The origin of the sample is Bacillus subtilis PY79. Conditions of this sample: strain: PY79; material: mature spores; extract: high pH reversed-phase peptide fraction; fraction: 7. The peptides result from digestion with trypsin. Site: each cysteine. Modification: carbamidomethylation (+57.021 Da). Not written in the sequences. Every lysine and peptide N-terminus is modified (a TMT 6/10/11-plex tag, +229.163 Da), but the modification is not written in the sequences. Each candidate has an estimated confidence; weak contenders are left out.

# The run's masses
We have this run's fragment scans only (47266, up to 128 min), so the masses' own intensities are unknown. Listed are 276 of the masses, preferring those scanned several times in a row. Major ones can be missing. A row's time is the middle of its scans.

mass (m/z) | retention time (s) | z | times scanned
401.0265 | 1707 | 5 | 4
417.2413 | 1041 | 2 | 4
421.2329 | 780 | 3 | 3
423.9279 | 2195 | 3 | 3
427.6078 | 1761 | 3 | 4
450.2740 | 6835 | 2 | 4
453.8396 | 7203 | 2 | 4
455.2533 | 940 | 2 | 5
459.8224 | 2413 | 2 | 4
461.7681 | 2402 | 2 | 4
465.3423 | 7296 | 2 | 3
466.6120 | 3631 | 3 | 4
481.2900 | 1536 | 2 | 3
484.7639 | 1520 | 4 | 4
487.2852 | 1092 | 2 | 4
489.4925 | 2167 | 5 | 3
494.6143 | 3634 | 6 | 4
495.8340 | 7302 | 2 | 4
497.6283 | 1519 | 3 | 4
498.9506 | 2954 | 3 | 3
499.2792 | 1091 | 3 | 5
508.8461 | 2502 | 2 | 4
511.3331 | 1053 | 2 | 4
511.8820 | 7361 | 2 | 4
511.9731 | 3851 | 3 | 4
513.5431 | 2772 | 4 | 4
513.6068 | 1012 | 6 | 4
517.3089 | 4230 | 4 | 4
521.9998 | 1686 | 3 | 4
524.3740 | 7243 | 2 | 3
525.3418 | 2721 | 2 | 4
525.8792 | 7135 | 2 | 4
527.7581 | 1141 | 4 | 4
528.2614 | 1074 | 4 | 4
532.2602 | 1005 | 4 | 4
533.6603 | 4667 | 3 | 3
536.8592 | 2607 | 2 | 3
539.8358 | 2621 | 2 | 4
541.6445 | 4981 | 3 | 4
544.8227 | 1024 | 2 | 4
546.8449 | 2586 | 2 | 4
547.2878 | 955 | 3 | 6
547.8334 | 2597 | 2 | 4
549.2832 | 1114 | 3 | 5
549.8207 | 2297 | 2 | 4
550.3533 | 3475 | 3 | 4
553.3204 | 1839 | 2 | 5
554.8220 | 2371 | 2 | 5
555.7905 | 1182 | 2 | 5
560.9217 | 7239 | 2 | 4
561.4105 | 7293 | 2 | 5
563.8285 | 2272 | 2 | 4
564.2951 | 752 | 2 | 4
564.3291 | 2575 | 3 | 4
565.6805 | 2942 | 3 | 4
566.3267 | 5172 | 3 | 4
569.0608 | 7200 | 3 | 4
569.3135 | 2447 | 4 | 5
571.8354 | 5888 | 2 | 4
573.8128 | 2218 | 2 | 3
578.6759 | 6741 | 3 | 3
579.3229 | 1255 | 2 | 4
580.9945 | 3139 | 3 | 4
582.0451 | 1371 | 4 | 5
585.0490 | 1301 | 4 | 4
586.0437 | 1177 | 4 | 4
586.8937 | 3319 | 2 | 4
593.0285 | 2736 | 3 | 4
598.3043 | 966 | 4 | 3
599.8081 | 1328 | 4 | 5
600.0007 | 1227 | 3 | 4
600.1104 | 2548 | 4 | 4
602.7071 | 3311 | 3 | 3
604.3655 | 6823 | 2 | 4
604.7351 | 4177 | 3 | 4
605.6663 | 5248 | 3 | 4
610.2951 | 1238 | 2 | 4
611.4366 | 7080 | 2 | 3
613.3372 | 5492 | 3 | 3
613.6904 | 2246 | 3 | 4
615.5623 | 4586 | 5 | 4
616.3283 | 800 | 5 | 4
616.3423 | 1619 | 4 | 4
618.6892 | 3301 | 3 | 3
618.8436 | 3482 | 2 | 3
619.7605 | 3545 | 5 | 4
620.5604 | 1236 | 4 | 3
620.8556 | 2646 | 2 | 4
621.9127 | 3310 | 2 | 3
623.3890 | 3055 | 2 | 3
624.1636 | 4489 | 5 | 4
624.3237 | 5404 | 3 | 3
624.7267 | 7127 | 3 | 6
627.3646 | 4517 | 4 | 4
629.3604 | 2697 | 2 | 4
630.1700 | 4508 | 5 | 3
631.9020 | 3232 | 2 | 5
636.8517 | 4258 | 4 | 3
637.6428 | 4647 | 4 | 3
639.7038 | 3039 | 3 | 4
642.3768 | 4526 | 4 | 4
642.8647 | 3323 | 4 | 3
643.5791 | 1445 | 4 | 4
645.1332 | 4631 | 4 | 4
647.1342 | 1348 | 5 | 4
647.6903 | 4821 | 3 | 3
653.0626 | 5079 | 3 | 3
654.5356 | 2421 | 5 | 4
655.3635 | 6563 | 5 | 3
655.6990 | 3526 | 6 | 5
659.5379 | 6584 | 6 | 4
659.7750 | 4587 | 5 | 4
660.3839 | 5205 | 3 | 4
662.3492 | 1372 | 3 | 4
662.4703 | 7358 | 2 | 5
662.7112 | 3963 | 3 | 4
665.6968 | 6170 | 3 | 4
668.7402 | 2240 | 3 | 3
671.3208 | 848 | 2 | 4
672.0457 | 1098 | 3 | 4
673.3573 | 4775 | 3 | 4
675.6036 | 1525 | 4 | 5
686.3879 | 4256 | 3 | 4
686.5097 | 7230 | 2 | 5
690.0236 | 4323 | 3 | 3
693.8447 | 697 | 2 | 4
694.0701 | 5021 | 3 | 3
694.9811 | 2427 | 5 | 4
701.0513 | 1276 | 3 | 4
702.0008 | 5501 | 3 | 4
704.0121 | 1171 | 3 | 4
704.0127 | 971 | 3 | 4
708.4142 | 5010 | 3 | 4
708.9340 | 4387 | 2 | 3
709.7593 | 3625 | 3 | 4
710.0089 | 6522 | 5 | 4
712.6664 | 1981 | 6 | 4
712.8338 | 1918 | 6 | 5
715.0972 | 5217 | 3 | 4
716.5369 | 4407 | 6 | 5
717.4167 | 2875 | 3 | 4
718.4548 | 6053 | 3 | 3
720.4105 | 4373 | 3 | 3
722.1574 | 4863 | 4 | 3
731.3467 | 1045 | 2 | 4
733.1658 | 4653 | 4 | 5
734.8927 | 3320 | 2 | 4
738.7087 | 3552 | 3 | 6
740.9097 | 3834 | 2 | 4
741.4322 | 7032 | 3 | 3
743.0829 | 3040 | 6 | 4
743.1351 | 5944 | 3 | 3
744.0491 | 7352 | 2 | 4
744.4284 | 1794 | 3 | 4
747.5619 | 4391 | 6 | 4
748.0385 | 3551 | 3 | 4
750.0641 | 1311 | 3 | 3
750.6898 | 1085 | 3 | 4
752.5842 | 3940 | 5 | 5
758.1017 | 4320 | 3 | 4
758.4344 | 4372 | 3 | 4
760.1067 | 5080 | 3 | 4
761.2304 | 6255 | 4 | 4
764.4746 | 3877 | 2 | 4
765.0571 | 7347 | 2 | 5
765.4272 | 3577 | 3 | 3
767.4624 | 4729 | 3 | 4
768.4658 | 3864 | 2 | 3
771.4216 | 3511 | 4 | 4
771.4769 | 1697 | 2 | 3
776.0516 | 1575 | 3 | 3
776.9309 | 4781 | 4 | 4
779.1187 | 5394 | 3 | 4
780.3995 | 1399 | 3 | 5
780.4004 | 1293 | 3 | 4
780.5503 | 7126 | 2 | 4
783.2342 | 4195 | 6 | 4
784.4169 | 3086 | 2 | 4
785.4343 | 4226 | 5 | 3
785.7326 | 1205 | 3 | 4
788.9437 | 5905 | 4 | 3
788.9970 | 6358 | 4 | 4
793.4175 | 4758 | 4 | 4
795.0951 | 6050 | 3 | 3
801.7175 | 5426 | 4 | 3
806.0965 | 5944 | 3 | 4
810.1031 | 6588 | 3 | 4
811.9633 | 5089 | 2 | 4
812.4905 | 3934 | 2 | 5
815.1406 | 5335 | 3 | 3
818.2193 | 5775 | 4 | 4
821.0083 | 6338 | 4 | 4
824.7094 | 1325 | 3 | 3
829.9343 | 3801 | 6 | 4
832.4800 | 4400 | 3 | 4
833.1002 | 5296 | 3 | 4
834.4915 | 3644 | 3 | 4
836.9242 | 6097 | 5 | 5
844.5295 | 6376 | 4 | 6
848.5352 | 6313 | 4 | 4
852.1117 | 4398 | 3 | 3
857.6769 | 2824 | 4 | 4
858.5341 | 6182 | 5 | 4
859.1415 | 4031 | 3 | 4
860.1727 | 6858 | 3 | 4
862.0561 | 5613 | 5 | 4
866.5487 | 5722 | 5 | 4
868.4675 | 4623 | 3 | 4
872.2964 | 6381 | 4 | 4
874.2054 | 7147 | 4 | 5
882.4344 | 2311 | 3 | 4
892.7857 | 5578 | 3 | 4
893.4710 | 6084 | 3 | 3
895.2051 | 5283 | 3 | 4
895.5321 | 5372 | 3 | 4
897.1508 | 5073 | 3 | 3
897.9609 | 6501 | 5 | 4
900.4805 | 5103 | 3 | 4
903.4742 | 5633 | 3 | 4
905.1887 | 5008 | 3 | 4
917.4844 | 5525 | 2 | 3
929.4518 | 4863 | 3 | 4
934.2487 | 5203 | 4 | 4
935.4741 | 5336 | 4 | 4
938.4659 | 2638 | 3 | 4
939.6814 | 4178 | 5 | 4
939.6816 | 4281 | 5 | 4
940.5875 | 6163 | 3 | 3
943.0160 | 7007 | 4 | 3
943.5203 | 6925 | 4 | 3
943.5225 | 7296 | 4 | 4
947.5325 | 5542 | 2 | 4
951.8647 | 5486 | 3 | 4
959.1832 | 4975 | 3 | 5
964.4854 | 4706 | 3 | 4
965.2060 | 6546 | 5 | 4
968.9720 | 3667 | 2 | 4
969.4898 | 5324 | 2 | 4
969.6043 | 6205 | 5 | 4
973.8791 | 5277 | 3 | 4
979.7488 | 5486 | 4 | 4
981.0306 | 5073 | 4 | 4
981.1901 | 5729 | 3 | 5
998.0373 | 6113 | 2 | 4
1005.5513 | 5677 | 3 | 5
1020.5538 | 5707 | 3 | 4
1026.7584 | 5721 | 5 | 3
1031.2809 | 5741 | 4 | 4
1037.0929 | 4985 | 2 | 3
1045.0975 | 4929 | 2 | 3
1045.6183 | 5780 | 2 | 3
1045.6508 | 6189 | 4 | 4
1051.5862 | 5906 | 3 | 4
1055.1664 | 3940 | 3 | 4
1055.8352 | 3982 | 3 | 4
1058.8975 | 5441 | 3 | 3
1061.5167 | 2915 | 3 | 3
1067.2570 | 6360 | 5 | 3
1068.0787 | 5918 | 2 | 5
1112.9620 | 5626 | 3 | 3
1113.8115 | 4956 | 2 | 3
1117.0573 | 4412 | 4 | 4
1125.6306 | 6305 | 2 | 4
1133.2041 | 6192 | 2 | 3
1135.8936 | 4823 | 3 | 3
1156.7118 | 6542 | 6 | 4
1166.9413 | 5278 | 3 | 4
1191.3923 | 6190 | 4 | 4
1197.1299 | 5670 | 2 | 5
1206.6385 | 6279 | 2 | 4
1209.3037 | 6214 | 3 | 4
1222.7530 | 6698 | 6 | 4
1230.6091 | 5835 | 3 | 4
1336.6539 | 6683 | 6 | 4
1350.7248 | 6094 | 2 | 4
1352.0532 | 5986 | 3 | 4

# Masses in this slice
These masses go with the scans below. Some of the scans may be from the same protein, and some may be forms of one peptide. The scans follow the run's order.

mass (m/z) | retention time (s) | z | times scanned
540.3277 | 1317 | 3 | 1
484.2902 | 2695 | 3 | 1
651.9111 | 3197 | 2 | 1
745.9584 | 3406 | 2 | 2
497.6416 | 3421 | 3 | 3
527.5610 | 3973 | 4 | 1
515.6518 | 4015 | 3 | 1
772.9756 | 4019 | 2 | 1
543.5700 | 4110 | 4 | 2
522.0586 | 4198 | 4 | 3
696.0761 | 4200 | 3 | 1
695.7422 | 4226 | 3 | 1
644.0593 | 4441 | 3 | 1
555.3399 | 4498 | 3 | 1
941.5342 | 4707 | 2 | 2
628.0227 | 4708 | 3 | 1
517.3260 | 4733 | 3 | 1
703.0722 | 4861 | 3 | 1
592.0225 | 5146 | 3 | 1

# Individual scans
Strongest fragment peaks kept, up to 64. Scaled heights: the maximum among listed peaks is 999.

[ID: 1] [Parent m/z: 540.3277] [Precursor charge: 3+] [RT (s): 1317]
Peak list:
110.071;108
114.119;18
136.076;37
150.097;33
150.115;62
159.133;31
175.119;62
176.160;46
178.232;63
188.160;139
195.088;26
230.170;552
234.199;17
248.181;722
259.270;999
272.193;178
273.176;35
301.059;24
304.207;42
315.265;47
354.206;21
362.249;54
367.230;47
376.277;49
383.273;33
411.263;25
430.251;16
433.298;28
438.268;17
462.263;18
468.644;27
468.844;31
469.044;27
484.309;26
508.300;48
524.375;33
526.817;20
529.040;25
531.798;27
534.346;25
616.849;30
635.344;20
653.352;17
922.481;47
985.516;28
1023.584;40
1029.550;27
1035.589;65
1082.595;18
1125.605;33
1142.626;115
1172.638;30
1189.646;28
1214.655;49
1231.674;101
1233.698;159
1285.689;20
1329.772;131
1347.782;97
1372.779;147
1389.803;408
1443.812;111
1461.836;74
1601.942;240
Fragment assignments: no assignments
Best match: unidentified

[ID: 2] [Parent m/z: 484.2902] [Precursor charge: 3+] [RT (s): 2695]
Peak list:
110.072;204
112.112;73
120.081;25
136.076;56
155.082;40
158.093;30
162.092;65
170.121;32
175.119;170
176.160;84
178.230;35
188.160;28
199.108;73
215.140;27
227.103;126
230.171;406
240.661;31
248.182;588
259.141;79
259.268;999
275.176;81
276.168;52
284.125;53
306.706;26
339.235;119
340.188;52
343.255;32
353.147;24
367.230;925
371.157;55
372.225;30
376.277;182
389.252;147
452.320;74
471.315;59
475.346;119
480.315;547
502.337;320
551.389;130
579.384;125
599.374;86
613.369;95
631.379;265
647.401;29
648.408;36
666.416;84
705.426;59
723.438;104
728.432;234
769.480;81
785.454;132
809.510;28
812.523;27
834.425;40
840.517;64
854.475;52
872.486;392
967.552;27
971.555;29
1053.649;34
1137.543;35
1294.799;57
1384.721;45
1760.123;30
Fragment assignments: imm(H) (110.07) | GP internal (155.08) | y1-NH3 (158.09) | y1 (175.12) | PE-CO internal (199.11) | IT internal (215.14) | PE internal (227.10) | whole tag (230.17) | b2++ (240.66) | y2-NH3 (259.14) | y2 (276.17) | GPE internal (284.13) | a1 (339.24) | PEI internal (340.19) | b1 (367.23) | SGPE internal (371.16) | y3-NH3 (372.23) | y3 (389.25) | a2 (452.32) | b2 (480.32) | y4 (502.34) | a3 (551.39) | b3 (579.38) | y5-H2O (613.37) | y5 (631.38) | b4-H2O (648.41) | b4 (666.42) | b5-H2O (705.43) | b5 (723.44) | y6 (728.43) | y7 (785.45) | y8-H2O (854.48) | y8 (872.49) | y9 (971.56)
Best match: HLVSGPEIITR
Posterior probability: 99%
Source protein: Ribonuclease J2 (rnjB, O31760)

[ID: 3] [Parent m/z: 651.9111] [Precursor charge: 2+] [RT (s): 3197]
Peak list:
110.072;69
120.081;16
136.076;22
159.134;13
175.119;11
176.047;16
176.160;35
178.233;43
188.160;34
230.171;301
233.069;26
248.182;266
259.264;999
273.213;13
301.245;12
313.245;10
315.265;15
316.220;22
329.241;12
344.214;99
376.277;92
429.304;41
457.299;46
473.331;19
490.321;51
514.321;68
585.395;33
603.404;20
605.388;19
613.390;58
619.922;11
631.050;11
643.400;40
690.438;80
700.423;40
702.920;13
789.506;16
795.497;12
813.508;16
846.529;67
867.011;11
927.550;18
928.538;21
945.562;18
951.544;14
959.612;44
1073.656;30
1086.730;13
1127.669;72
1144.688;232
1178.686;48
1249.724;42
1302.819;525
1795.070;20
Fragment assignments: whole tag (230.17) | a1 (316.22) | b1 (344.21) | y1 (376.28) | a2 (429.30) | b2 (457.30) | y2 (490.32) | b3 (514.32) | y3-H2O (585.40) | y3 (603.40) | b4 (613.39) | p-NH3++ (643.40) | y4 (690.44) | b5 (700.42) | y5 (789.51) | b6-H2O (795.50) | b6 (813.51) | y6 (846.53) | b7 (927.55) | y7 (959.61) | p (1302.82)
Best match: NLGVSLNK
Posterior probability: 99%
Source protein: Negative regulator of genetic competence ClpC/MecB (clpC, P37571)

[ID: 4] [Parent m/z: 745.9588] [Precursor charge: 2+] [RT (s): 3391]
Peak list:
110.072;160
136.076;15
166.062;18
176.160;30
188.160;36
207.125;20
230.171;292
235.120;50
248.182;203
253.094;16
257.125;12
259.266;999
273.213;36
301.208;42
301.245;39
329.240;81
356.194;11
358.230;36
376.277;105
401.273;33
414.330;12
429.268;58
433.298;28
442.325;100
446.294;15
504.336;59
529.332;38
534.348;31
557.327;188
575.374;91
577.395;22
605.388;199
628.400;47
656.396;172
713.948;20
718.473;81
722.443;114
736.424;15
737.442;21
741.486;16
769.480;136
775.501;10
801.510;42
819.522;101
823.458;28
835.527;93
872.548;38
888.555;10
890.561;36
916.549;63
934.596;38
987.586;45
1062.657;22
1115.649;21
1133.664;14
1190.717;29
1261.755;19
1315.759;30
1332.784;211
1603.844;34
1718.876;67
Fragment assignments: whole tag (230.17) | GAQ internal (257.13) | a1 (273.21) | b1 (301.21) | GAQV internal (356.19) | b2 (358.23) | y1 (376.28) | a3 (401.27) | b3 (429.27) | y2 (504.34) | a4 (529.33) | b4 (557.33) | y3 (575.37) | a5 (628.40) | b5 (656.40) | y4 (722.44) | p-NH3++ (737.44) | a6 (741.49) | b6 (769.48) | y5 (835.53) | a7 (888.56) | b7 (916.55) | y6 (934.60) | b8 (987.59) | y7 (1062.66) | b9 (1115.65) | y9 (1190.72)
Best match: AGAQVIFAQK
Posterior probability: 99%
Source protein: Ribonuclease J2 (rnjB, O31760)

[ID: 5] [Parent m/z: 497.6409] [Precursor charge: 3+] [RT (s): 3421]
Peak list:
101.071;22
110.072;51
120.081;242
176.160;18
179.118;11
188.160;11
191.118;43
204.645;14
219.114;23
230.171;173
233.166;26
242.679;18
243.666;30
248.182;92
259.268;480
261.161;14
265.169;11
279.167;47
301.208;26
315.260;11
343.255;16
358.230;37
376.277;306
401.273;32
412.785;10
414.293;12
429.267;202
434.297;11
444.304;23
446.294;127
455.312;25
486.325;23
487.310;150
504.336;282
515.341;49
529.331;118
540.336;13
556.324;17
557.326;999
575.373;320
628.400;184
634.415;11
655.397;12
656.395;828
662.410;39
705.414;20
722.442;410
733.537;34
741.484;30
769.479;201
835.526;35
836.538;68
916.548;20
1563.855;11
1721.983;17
Same neutral mass as scan 4, at another charge and at about the same time. Shared peaks include that scan's b5, b6, b7, y1, y2, y3, y4 and y5.
Fragment assignments: imm(Q) (101.07) | imm(F) (120.08) | FA-CO internal (191.12) | FA internal (219.11) | whole tag (230.17) | IF-CO internal (233.17) | IF internal (261.16) | b1 (301.21) | b2 (358.23) | y1 (376.28) | a3 (401.27) | b3 (429.27) | y2-H2O (486.33) | y2-NH3 (487.31) | y2 (504.34) | a4 (529.33) | b4 (557.33) | y3 (575.37) | a5 (628.40) | b5 (656.40) | y4-NH3 (705.41) | y4 (722.44) | a6 (741.48) | b6 (769.48) | y5 (835.53) | b7 (916.55)
Best match: AGAQVIFAQK
Posterior probability: 99%
Source protein: Ribonuclease J2 (rnjB, O31760)

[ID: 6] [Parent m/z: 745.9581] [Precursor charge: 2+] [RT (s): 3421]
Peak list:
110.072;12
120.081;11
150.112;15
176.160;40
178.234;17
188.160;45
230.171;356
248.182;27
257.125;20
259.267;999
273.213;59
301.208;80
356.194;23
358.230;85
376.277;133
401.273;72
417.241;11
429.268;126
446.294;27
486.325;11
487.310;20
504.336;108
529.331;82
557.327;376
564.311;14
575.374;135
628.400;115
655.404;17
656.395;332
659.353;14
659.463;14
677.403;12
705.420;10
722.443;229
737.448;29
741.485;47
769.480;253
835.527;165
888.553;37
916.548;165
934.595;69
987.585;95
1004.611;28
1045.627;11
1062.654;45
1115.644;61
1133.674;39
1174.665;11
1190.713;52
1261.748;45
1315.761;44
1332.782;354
Same neutral mass as scan 5, in a different charge state and at about the same time. The peaks in common include that scan's b5, b6, b7, y1, y2, y3, y4 and y5.
Fragment assignments: imm(F) (120.08) | whole tag (230.17) | GAQ internal (257.13) | a1 (273.21) | b1 (301.21) | GAQV internal (356.19) | b2 (358.23) | y1 (376.28) | a3 (401.27) | b3 (429.27) | y2-H2O (486.33) | y2-NH3 (487.31) | y2 (504.34) | a4 (529.33) | b4 (557.33) | y3 (575.37) | a5 (628.40) | b5 (656.40) | y4-NH3 (705.42) | y4 (722.44) | p-NH3++ (737.45) | a6 (741.49) | b6 (769.48) | y5 (835.53) | a7 (888.55) | b7 (916.55) | y6 (934.60) | b8 (987.59) | y7-NH3 (1045.63) | y7 (1062.65) | b9 (1115.64) | y9 (1190.71)
Best match: AGAQVIFAQK
Posterior probability: 99%
Source protein: Ribonuclease J2 (rnjB, O31760)

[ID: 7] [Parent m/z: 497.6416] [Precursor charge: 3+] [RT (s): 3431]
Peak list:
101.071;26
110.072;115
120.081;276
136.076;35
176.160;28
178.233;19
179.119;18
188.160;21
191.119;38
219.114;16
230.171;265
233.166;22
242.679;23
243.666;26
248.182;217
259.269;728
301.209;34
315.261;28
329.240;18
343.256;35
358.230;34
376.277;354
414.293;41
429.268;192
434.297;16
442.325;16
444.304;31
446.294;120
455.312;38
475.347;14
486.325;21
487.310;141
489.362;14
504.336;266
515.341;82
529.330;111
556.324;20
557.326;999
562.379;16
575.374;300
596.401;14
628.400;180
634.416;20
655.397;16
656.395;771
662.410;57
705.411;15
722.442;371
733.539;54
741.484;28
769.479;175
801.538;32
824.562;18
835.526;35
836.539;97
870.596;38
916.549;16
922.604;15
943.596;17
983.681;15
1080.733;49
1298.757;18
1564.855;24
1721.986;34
The same neutral mass as scan 4, in a different charge state. Recurring here: that scan's b5, b6, b7, y1, y2, y3, y4 and y5.
Fragment assignments: imm(Q) (101.07) | imm(F) (120.08) | FA-CO internal (191.12) | FA internal (219.11) | whole tag (230.17) | b1 (301.21) | b2 (358.23) | y1 (376.28) | b3 (429.27) | y2-H2O (486.33) | y2-NH3 (487.31) | y2 (504.34) | a4 (529.33) | b4 (557.33) | y3 (575.37) | a5 (628.40) | b5 (656.40) | y4-NH3 (705.41) | y4 (722.44) | a6 (741.48) | b6 (769.48) | y5 (835.53) | b7 (916.55)
Best match: AGAQVIFAQK
Posterior probability: 99%
Source protein: Ribonuclease J2 (rnjB, O31760)

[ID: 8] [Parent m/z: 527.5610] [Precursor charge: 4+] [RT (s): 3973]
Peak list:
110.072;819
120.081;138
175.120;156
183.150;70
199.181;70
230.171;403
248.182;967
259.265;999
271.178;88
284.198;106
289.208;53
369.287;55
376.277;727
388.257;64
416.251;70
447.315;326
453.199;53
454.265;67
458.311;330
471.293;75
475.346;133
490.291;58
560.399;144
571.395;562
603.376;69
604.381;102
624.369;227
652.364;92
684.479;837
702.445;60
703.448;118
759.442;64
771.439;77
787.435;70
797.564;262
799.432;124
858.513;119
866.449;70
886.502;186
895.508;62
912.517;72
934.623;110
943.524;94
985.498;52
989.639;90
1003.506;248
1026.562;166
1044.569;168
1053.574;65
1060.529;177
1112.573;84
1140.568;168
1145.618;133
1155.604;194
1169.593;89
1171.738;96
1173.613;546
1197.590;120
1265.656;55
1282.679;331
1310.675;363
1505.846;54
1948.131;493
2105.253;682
Fragment assignments: imm(H) (110.07) | y1 (175.12) | whole tag (230.17) | y2-NH3 (271.18) | LLG internal (284.20) | y4 (458.31) | y5 (571.40) | b4 (624.37) | y6 (684.48) | a5 (759.44) | b5 (787.44) | y7 (797.56) | a6 (858.51) | b6 (886.50) | y8 (934.62) | b7 (943.52) | b8-H2O (1026.56) | b8 (1044.57) | a9 (1145.62) | b9-H2O (1155.60) | b9 (1173.61) | a10 (1282.68) | b10 (1310.68)
Best match: LGHSYVGTEHILLGLIR
Posterior probability: 99%
Source protein: Negative regulator of genetic competence ClpC/MecB (clpC, P37571)

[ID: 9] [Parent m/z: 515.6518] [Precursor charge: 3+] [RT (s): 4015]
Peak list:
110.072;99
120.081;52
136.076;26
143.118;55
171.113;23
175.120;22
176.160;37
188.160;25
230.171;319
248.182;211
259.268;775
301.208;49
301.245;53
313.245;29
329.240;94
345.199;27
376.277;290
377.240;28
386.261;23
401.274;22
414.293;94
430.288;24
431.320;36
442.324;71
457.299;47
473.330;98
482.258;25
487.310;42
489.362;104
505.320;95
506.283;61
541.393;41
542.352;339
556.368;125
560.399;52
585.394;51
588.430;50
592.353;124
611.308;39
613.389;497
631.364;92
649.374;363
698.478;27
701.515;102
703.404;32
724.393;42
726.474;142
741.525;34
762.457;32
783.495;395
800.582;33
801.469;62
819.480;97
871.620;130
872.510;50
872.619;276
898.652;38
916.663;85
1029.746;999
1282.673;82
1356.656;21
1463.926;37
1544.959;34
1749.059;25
Fragment assignments: whole tag (230.17) | b1 (301.21) | y1 (376.28) | b2 (414.29) | y2-H2O (487.31) | y2 (505.32) | b3 (542.35) | a4 (585.39) | y3 (592.35) | b4 (613.39) | y4-H2O (631.36) | y4 (649.37) | a5 (698.48) | b5 (726.47) | y5 (762.46) | b6 (783.50) | y6-H2O (801.47) | y6 (819.48)
Best match: ALQALGLGSEK
Posterior probability: 99%
Source protein: Negative regulator of genetic competence ClpC/MecB (clpC, P37571)

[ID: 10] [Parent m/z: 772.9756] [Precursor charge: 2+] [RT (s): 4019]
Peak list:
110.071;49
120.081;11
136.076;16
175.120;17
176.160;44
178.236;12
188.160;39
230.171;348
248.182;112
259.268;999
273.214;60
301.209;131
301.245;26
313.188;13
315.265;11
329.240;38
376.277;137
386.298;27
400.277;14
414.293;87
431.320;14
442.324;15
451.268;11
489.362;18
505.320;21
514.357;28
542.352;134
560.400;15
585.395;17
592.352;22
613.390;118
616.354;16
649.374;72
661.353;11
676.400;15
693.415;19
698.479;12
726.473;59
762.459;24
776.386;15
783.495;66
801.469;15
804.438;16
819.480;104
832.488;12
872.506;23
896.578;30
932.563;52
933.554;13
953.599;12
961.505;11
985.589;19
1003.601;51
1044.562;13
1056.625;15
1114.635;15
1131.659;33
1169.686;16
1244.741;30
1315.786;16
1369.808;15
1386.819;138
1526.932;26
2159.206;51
The same neutral mass as scan 9, at another charge and at about the same time. The peaks in common include scan 9's b5, b6, y1, y2, y3, y4, y5 and y6.
Fragment assignments: whole tag (230.17) | a1 (273.21) | b1 (301.21) | LQA internal (313.19) | y1 (376.28) | a2 (386.30) | b2 (414.29) | y2 (505.32) | a3 (514.36) | b3 (542.35) | a4 (585.40) | y3 (592.35) | b4 (613.39) | y4 (649.37) | a5 (698.48) | b5 (726.47) | y5 (762.46) | b6 (783.50) | y6-H2O (801.47) | y6 (819.48) | b7 (896.58) | y7 (932.56) | b8 (953.60) | y8-H2O (985.59) | y8 (1003.60) | y9-NH3 (1114.64) | y9 (1131.66) | b10 (1169.69) | y10 (1244.74)
Best match: ALQALGLGSEK
Posterior probability: 99%
Source protein: Negative regulator of genetic competence ClpC/MecB (clpC, P37571)

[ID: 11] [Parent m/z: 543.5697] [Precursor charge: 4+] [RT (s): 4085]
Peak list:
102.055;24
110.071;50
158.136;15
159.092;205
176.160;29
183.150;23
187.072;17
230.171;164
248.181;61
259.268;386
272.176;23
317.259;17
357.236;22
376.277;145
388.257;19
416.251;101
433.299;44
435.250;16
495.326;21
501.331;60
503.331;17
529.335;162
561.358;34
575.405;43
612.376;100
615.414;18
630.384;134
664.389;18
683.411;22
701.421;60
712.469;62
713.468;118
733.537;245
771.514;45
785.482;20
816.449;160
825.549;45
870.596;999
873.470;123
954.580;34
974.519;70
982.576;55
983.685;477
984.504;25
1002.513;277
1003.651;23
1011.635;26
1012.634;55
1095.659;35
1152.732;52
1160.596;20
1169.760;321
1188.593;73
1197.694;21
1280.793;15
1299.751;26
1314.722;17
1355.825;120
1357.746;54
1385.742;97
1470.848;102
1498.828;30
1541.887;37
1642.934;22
Fragment assignments: imm(E) (102.06) | imm(H) (110.07) | imm(W) (159.09) | AD internal (187.07) | whole tag (230.17) | y1 (376.28) | a1 (388.26) | b1 (416.25) | HK internal (495.33) | b2 (529.34) | b3-H2O (612.38) | b3 (630.38) | b4-H2O (683.41) | b4 (701.42) | y2 (733.54) | b5 (816.45) | y3 (870.60) | b6 (873.47) | a7 (974.52) | y4 (983.69) | b7-H2O (984.50) | b7 (1002.51) | y5-NH3 (1152.73) | a8 (1160.60) | y5 (1169.76) | b8 (1188.59) | y6-H2O (1280.79) | y7 (1355.83) | y8 (1470.85) | y9 (1541.89) | y10 (1642.93)
Best match: WLTADGEWIHKK
Posterior probability: 99%
Source protein: Carboxy-terminal processing protease CtpA (ctpA, O34666)

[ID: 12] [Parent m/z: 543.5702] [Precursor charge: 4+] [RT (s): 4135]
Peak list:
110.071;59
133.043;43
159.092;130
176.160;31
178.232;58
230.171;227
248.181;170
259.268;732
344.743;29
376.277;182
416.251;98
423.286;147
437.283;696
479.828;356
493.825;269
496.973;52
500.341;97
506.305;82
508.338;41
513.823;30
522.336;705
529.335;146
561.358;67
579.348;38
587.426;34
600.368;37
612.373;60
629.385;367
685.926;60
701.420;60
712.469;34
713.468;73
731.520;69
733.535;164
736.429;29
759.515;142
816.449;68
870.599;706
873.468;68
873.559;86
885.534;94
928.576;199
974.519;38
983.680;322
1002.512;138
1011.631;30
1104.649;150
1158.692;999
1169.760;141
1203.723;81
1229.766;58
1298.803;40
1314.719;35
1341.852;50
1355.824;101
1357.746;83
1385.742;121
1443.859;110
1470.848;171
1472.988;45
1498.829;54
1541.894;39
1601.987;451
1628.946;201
The same precursor as scan 11. The peaks in common include that scan's y1, y2, y3, y4, y5, y7, y8 and y9.
Fragment assignments: imm(H) (110.07) | imm(W) (159.09) | whole tag (230.17) | y1 (376.28) | b1 (416.25) | b2 (529.34) | b3-H2O (612.37) | b4 (701.42) | y2 (733.54) | b5 (816.45) | y3 (870.60) | b6 (873.47) | a7 (974.52) | y4 (983.68) | b7 (1002.51) | y5 (1169.76) | y6 (1298.80) | y7 (1355.82) | y8 (1470.85) | y9 (1541.89)
Best match: WLTADGEWIHKK
Posterior probability: 99%
Source protein: Carboxy-terminal processing protease CtpA (ctpA, O34666)

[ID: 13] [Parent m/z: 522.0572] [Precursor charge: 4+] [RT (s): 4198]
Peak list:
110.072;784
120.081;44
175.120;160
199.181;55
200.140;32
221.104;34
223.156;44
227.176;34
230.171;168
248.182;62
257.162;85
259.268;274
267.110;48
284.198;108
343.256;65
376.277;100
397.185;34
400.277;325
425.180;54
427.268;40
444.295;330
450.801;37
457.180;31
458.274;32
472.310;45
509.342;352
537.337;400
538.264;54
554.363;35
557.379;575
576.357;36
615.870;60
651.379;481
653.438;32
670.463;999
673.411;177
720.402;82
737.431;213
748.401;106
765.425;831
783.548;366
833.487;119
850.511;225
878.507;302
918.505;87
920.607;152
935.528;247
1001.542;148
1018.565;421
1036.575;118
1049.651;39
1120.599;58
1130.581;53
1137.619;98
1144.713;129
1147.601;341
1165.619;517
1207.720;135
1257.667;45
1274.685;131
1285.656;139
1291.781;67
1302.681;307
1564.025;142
Fragment assignments: imm(H) (110.07) | y1 (175.12) | IL-CO internal (199.18) | IL internal (227.18) | whole tag (230.17) | y2-NH3 (257.16) | EH internal (267.11) | LLG internal (284.20) | b1 (343.26) | b2 (400.28) | GTEH internal (425.18) | y4-NH3 (427.27) | y4 (444.30) | a3 (509.34) | b3 (537.34) | y5 (557.38) | b4 (651.38) | y6-NH3 (653.44) | y6 (670.46) | a5 (737.43) | b5-NH3 (748.40) | b5 (765.43) | y7 (783.55) | a6 (850.51) | b6 (878.51) | b7-NH3 (918.51) | y8 (920.61) | b7 (935.53) | b8-H2O (1018.57) | b8 (1036.58) | y9 (1049.65) | a9 (1137.62) | b9-H2O (1147.60) | b9 (1165.62) | y11 (1207.72) | a10 (1274.69) | b10-NH3 (1285.66) | b10 (1302.68)
Best match: LGHNNIGTEHILLGLVR
Posterior probability: 99%
Source protein: Negative regulator of genetic competence ClpC/MecB (clpC, P37571)

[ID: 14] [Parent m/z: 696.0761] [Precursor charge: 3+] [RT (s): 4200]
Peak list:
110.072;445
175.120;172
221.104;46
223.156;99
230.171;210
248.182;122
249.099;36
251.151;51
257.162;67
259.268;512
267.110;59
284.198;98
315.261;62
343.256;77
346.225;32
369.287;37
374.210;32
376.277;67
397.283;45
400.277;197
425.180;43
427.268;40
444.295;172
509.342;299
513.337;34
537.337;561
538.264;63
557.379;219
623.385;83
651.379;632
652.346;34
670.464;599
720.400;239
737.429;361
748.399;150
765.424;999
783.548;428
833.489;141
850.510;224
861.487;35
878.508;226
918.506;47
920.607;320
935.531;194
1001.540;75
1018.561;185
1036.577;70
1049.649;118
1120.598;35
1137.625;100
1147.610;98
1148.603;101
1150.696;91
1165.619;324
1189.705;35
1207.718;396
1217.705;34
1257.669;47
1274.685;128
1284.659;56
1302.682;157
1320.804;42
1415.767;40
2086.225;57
Fragment assignments: imm(H) (110.07) | y1 (175.12) | HI-CO internal (223.16) | whole tag (230.17) | EH-H2O internal (249.10) | HI internal (251.15) | y2-NH3 (257.16) | EH internal (267.11) | LLG internal (284.20) | a1 (315.26) | b1 (343.26) | b5-H2O++ (374.21) | ILLG internal (397.28) | b2 (400.28) | GTEH internal (425.18) | y4-NH3 (427.27) | y4 (444.30) | a3 (509.34) | b3 (537.34) | y5 (557.38) | a4 (623.39) | b4 (651.38) | y6 (670.46) | a5 (737.43) | b5-NH3 (748.40) | b5 (765.42) | y7 (783.55) | a6 (850.51) | b6-NH3 (861.49) | b6 (878.51) | b7-NH3 (918.51) | y8 (920.61) | b7 (935.53) | b8-H2O (1018.56) | b8 (1036.58) | y9 (1049.65) | a9 (1137.63) | b9-H2O (1147.61) | b9-NH3 (1148.60) | y10 (1150.70) | b9 (1165.62) | y11-H2O (1189.71) | y11 (1207.72) | a10 (1274.69) | b10-H2O (1284.66) | b10 (1302.68) | y12 (1320.80) | b11 (1415.77)
Best match: LGHNNIGTEHILLGLVR isolated at M+1
Posterior probability: 99%
Source protein: Negative regulator of genetic competence ClpC/MecB (clpC, P37571)

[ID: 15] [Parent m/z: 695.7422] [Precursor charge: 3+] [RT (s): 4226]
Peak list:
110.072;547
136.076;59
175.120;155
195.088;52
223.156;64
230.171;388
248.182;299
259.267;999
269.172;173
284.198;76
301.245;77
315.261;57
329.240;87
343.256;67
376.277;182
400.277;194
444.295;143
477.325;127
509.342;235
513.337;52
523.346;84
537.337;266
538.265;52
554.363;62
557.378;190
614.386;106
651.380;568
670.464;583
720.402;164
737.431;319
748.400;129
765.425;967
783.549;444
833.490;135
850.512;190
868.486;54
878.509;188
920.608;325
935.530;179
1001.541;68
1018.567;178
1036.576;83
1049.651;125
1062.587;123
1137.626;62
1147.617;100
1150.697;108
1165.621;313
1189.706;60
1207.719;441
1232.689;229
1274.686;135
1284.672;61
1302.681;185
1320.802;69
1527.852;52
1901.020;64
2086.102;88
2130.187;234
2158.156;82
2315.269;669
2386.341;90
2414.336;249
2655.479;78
The same neutral mass as scan 13, in a different charge state and at about the same time. Recurring here: that scan's y1, y4, y5, y6, y7, y8, y9 and y11.
Fragment assignments: imm(H) (110.07) | y1 (175.12) | GH internal (195.09) | whole tag (230.17) | b3++ (269.17) | LLG internal (284.20) | a1 (315.26) | b1 (343.26) | b2 (400.28) | y4 (444.30) | a3 (509.34) | b3 (537.34) | y5 (557.38) | b4 (651.38) | y6 (670.46) | a5 (737.43) | b5-NH3 (748.40) | b5 (765.43) | y7 (783.55) | a6 (850.51) | b6 (878.51) | y8 (920.61) | b7 (935.53) | b8-H2O (1018.57) | b8 (1036.58) | y9 (1049.65) | a9 (1137.63) | b9-H2O (1147.62) | y10 (1150.70) | b9 (1165.62) | y11-H2O (1189.71) | y11 (1207.72) | a10 (1274.69) | b10-H2O (1284.67) | b10 (1302.68) | y12 (1320.80)
Best match: LGHNNIGTEHILLGLVR
Posterior probability: 99%
Source protein: Negative regulator of genetic competence ClpC/MecB (clpC, P37571)

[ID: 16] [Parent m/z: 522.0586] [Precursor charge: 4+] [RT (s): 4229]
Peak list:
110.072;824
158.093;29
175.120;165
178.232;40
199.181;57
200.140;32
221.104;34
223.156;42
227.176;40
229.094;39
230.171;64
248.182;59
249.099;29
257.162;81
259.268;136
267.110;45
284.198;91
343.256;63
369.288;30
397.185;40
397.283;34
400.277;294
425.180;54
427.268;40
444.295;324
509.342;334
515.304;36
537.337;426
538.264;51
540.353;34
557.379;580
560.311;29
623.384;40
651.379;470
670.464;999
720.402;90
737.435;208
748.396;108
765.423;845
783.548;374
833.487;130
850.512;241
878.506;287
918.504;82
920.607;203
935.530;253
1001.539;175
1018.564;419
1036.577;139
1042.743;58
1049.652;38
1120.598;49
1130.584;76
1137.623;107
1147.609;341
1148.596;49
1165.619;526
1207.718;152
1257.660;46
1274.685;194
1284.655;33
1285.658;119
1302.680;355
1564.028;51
The same neutral mass as scan 15, in a different charge state and at about the same time. Shared peaks include that scan's y1, y4, y5, y6, y7, y8, y9 and y11.
Fragment assignments: imm(H) (110.07) | y1-NH3 (158.09) | y1 (175.12) | IL-CO internal (199.18) | IL internal (227.18) | NN internal (229.09) | whole tag (230.17) | EH-H2O internal (249.10) | y2-NH3 (257.16) | EH internal (267.11) | LLG internal (284.20) | b1 (343.26) | ILLG internal (397.28) | b2 (400.28) | GTEH internal (425.18) | y4-NH3 (427.27) | y4 (444.30) | a3 (509.34) | b3 (537.34) | y5-NH3 (540.35) | y5 (557.38) | a4 (623.38) | b4 (651.38) | y6 (670.46) | b5-NH3 (748.40) | b5 (765.42) | y7 (783.55) | a6 (850.51) | b6 (878.51) | b7-NH3 (918.50) | y8 (920.61) | b7 (935.53) | b8-H2O (1018.56) | b8 (1036.58) | y9 (1049.65) | a9 (1137.62) | b9-H2O (1147.61) | b9-NH3 (1148.60) | b9 (1165.62) | y11 (1207.72) | a10 (1274.69) | b10-NH3 (1285.66) | b10 (1302.68)
Best match: LGHNNIGTEHILLGLVR
Posterior probability: 99%
Source protein: Negative regulator of genetic competence ClpC/MecB (clpC, P37571)

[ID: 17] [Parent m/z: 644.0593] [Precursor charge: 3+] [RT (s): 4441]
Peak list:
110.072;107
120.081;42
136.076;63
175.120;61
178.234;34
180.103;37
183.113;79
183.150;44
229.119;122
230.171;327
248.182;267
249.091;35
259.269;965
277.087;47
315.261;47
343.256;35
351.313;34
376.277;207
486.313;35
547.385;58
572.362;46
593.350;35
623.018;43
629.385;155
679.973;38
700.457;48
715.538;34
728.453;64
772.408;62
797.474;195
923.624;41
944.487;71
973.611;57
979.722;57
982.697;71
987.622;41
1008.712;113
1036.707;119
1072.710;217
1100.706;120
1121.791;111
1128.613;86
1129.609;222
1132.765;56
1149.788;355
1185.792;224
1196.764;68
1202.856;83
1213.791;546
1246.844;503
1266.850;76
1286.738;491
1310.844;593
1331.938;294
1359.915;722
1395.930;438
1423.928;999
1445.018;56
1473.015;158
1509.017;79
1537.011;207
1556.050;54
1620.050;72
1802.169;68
Fragment assignments: y2-H2O (229.12) | whole tag (230.17) | a2 (715.54) | b4-CH4SO (923.62) | b4 (987.62) | b5-CH4SO (1036.71) | a5 (1072.71) | b5 (1100.71) | b6-CH4SO (1149.79) | a6 (1185.79) | b6-NH3 (1196.76) | b6 (1213.79) | b7-CH4SO (1246.84) | b7 (1310.84) | a8 (1395.93) | b8 (1423.93) | b9-CH4SO (1473.02) | a9 (1509.02) | b9 (1537.01) | b10-CH4SO (1620.05)
Best match: RKPM[Oxidation]IIPIIM[Oxidation]EV
Posterior probability: 95%
Source protein: Ribonuclease J2 (rnjB, O31760)

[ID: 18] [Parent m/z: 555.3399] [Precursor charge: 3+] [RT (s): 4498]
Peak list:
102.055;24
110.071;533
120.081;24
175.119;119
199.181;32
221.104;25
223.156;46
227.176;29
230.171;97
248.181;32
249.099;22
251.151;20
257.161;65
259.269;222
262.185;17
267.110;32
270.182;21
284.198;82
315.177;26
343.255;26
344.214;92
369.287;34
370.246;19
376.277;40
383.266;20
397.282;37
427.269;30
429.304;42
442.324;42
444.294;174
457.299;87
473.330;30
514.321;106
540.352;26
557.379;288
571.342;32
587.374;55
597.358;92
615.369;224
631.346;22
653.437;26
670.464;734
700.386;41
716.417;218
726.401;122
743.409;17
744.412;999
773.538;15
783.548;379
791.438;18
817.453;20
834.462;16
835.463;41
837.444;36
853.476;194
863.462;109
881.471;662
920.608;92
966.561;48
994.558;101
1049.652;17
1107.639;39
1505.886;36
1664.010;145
Relative to scan 13, the neutral mass is about 421.20 Da lighter. Shared peaks include scan 13's y1, y4, y5, y6, y7, y8 and y9. Moved by the same mass: scan 13's b5 to 344.21 (b1 here), b6 to 457.30 (b2 here), b7 to 514.32 (b3 here), b8 to 615.37 (b4 here), b9 to 744.41 (b5 here).
Fragment assignments: imm(E) (102.06) | imm(H) (110.07) | y1 (175.12) | IL-CO internal (199.18) | HI-CO internal (223.16) | IL internal (227.18) | whole tag (230.17) | EH-H2O internal (249.10) | HI internal (251.15) | y2-NH3 (257.16) | EH internal (267.11) | GLV internal (270.18) | LLG internal (284.20) | b1 (344.21) | y3-NH3 (370.25) | LGLV internal (383.27) | ILLG internal (397.28) | y4-NH3 (427.27) | a2 (429.30) | y4 (444.29) | b2 (457.30) | b3 (514.32) | y5-NH3 (540.35) | y5 (557.38) | a4 (587.37) | b4-H2O (597.36) | b4 (615.37) | y6-NH3 (653.44) | y6 (670.46) | a5 (716.42) | b5-H2O (726.40) | b5 (744.41) | y7 (783.55) | a6 (853.48) | b6-H2O (863.46) | b6 (881.47) | y8 (920.61) | a7 (966.56) | b7 (994.56) | y9 (1049.65) | b8 (1107.64) | p (1664.01)
Best match: NIGTEHILLGLVR
Posterior probability: 99%
Source protein: Negative regulator of genetic competence ClpC/MecB (clpC, P37571)

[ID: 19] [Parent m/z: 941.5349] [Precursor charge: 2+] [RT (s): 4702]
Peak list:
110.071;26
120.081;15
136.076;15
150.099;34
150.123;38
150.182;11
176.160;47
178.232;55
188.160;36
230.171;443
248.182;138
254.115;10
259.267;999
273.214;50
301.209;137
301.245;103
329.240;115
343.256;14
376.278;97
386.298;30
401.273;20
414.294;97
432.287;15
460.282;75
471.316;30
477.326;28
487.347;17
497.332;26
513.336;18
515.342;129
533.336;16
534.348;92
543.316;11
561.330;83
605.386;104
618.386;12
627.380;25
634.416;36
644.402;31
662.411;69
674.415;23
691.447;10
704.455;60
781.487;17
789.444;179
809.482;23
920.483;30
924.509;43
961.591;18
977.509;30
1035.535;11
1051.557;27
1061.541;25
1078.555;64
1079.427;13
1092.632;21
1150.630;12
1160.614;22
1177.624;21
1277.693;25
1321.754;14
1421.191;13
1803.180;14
Fragment assignments: whole tag (230.17) | a1 (301.25) | b1 (329.24) | y1 (376.28) | a2 (432.29) | b2 (460.28) | y2 (477.33) | a3 (533.34) | y3 (534.35) | b3-H2O (543.32) | b3 (561.33) | y4 (605.39) | b4 (674.42) | y5 (704.46) | b5 (789.44) | b6 (920.48) | y8 (961.59) | b7 (977.51) | b8 (1078.56) | y9 (1092.63) | b9 (1177.62)
Best match: VMTLDMGTVVAGTK isolated at M+1
Posterior probability: 99%
Source protein: Negative regulator of genetic competence ClpC/MecB (clpC, P37571)

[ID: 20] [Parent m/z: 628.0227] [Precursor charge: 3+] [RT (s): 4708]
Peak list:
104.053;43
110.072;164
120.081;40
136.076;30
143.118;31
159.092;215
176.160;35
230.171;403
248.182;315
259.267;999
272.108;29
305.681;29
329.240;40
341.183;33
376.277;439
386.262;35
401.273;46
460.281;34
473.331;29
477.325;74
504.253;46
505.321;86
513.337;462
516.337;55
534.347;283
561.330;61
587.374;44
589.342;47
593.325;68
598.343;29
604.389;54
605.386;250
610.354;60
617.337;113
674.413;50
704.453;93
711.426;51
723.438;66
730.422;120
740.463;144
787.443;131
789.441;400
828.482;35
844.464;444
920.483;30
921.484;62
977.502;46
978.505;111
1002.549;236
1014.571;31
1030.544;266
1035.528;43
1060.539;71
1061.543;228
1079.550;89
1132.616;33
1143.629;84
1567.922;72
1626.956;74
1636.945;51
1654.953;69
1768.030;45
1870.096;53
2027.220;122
Fragment assignments: imm(M) (104.05) | whole tag (230.17) | b1 (329.24) | y1 (376.28) | b2 (460.28) | y2 (477.33) | y3-H2O (516.34) | y3 (534.35) | b3 (561.33) | y4-H2O (587.37) | y4 (605.39) | b4 (674.41) | y5 (704.45) | b5 (789.44) | b6 (920.48) | b6 M+1 (921.48) | b7 (977.50) | b7 M+1 (978.51) | b8-H2O (1060.54) | b8-H2O M+1 (1061.54)
Best match: VMTLDMGTVVAGTK isolated at M+1
Posterior probability: 99%
Source protein: Negative regulator of genetic competence ClpC/MecB (clpC, P37571)

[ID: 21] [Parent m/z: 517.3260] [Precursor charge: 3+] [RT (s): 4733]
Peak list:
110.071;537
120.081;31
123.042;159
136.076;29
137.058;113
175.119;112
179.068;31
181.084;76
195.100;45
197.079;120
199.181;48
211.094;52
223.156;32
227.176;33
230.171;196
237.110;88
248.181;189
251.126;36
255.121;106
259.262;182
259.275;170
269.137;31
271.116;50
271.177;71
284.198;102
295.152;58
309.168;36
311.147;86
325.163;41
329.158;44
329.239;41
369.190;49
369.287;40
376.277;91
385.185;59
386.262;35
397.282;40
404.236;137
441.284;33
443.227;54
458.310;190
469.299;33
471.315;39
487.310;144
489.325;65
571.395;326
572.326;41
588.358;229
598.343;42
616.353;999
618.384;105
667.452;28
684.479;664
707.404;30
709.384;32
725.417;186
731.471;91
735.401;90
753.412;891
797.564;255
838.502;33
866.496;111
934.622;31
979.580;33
Relative to scan 8, the neutral mass is about 557.26 Da lighter. Recurring here: that scan's y1, y4, y5, y6, y7 and y8. Shifted by that mass: scan 8's b6 to 329.24 (b1 here), b7 to 386.26 (b2 here), b8 to 487.31 (b3 here), b9 to 616.35 (b4 here), b10 to 753.41 (b5 here).
Fragment assignments: imm(H) (110.07) | y1 (175.12) | IL-CO internal (199.18) | IL internal (227.18) | whole tag (230.17) | y2-NH3 (271.18) | LLG internal (284.20) | b1 (329.24) | b2 (386.26) | ILLG internal (397.28) | y4-NH3 (441.28) | y4 (458.31) | b3-H2O (469.30) | b3 (487.31) | y5 (571.40) | a4 (588.36) | b4-H2O (598.34) | b4 (616.35) | y6-NH3 (667.45) | y6 (684.48) | a5 (725.42) | b5-H2O (735.40) | b5 (753.41) | y7 (797.56) | a6 (838.50) | b6 (866.50) | y8 (934.62) | b7 (979.58)
Best match: VGTEHILLGLIR
Posterior probability: 99%
Source protein: Negative regulator of genetic competence ClpC/MecB (clpC, P37571)

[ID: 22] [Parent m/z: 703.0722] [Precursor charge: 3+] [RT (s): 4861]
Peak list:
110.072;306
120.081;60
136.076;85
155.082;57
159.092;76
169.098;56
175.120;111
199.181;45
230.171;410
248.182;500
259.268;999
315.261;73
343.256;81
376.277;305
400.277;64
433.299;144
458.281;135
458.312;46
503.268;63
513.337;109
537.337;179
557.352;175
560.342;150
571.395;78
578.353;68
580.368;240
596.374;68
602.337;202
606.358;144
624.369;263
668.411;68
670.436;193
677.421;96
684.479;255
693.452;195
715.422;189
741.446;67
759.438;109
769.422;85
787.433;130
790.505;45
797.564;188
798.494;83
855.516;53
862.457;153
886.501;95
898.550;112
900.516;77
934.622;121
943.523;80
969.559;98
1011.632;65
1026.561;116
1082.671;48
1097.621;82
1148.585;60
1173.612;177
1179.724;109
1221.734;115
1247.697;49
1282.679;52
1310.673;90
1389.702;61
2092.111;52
Same neutral mass as scan 8, at another charge, but 15 min later. The peaks in common include scan 8's b9, b10, y1, y4, y5, y6, y7 and y8.
Fragment assignments: imm(H) (110.07) | imm(Y) (136.08) | y1 (175.12) | whole tag (230.17) | a1 (315.26) | b1 (343.26) | b2 (400.28) | y4 (458.31) | b3 (537.34) | y5 (571.40) | a4 (596.37) | b4-H2O (606.36) | b4 (624.37) | y6 (684.48) | a5 (759.44) | b5-H2O (769.42) | b5 (787.43) | y7 (797.56) | b6 (886.50) | y8 (934.62) | b7 (943.52) | b8-H2O (1026.56) | b9 (1173.61) | y11 (1221.73) | a10 (1282.68) | b10 (1310.67)
Best match: LGHSYVGTEHILLGLIR
Posterior probability: 90%
Source protein: Negative regulator of genetic competence ClpC/MecB (clpC, P37571)
Probably co-isolated: SDAVIM[Oxidation]ATGGPGIIFGK, 3+, precursor 703.40. Ions: y1 (376.28) | y2 (433.30) | b3 (503.27) | y3 (580.37) | b4 (602.34) | y4 (693.45) | b5 (715.42) | b6 (862.46) | b10 (1148.59)

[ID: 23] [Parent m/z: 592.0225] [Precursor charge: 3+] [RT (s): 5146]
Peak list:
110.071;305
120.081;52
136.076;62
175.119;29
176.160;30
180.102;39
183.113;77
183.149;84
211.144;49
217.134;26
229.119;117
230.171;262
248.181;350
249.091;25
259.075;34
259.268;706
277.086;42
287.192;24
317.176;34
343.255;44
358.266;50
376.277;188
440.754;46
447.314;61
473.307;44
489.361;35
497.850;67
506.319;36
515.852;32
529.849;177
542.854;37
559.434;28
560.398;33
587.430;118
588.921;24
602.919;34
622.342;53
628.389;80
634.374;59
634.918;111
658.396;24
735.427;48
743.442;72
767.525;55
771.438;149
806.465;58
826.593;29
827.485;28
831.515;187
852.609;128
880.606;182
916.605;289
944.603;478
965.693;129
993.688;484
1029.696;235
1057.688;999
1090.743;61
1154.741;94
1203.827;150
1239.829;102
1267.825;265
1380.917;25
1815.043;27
Relative to scan 17, this peptide measures about 156.11 Da lighter. Shifted by that mass: scan 17's b4 to 831.52 (b3 here), b5 to 944.60 (b4 here), b6 to 1057.69 (b5 here), b7 to 1154.74 (b6 here), b8 to 1267.83 (b7 here).
Fragment assignments: y2-H2O (229.12) | whole tag (230.17) | a1 (559.43) | b1 (587.43) | b3-CH4SO (767.53) | b3 (831.52) | b4-CH4SO (880.61) | a4 (916.61) | b4 (944.60) | b5-CH4SO (993.69) | a5 (1029.70) | b5 (1057.69) | b6-CH4SO (1090.74) | b6 (1154.74) | b7-CH4SO (1203.83) | a7 (1239.83) | b7 (1267.83) | b8 (1380.92)
Best match: KPM[Oxidation]IIPIIM[Oxidation]EV
Posterior probability: 95%
Source protein: Ribonuclease J2 (rnjB, O31760)
Probably co-isolated: YGTALAPFYLAK, 3+, precursor 591.68. Ions: y1 (376.28) | y2 (447.31) | y3 (560.40) | b4 (622.34) | b5 (735.43) | b6 (806.47)

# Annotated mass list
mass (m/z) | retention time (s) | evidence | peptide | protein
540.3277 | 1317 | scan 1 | unknown | -
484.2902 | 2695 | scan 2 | HLVSGPEIITR | rnjB
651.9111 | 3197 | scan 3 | NLGVSLNK | clpC
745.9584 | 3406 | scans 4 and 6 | AGAQVIFAQK | rnjB
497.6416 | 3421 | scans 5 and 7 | AGAQVIFAQK | rnjB
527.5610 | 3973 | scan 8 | LGHSYVGTEHILLGLIR | clpC
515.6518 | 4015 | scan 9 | ALQALGLGSEK | clpC
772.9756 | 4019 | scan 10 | ALQALGLGSEK | clpC
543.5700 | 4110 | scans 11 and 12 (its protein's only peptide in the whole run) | WLTADGEWIHKK | ctpA (rests on one peptide)
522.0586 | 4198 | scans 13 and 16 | LGHNNIGTEHILLGLVR | clpC
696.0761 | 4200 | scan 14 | LGHNNIGTEHILLGLVR isolated at M+1 | clpC
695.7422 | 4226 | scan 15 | LGHNNIGTEHILLGLVR | clpC
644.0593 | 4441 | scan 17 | RKPM[Oxidation]IIPIIM[Oxidation]EV | rnjB
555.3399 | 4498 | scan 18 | NIGTEHILLGLVR | clpC
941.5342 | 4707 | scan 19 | VMTLDMGTVVAGTK isolated at M+1 | clpC
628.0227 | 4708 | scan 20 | VMTLDMGTVVAGTK isolated at M+1 | clpC
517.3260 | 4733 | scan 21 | VGTEHILLGLIR | clpC
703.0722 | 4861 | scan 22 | LGHSYVGTEHILLGLIR | clpC
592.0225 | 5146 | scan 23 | KPM[Oxidation]IIPIIM[Oxidation]EV | rnjB

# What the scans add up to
- Scans 2, 4, 5, 6, 7, 17 and 23: 4 peptides of Ribonuclease J2 (rnjB, O31760). These scans cover residues 352-361, 479-489 and 544-555 of its 555 residues.
- Scans 3, 8, 9, 10, 13, 14, 15, 16, 18, 19, 20, 21 and 22: 7 peptides of Negative regulator of genetic competence ClpC/MecB (clpC, P37571). These scans cover residues 24-40, 49-59, 98-114, 126-133 and 239-252 of its 810 residues.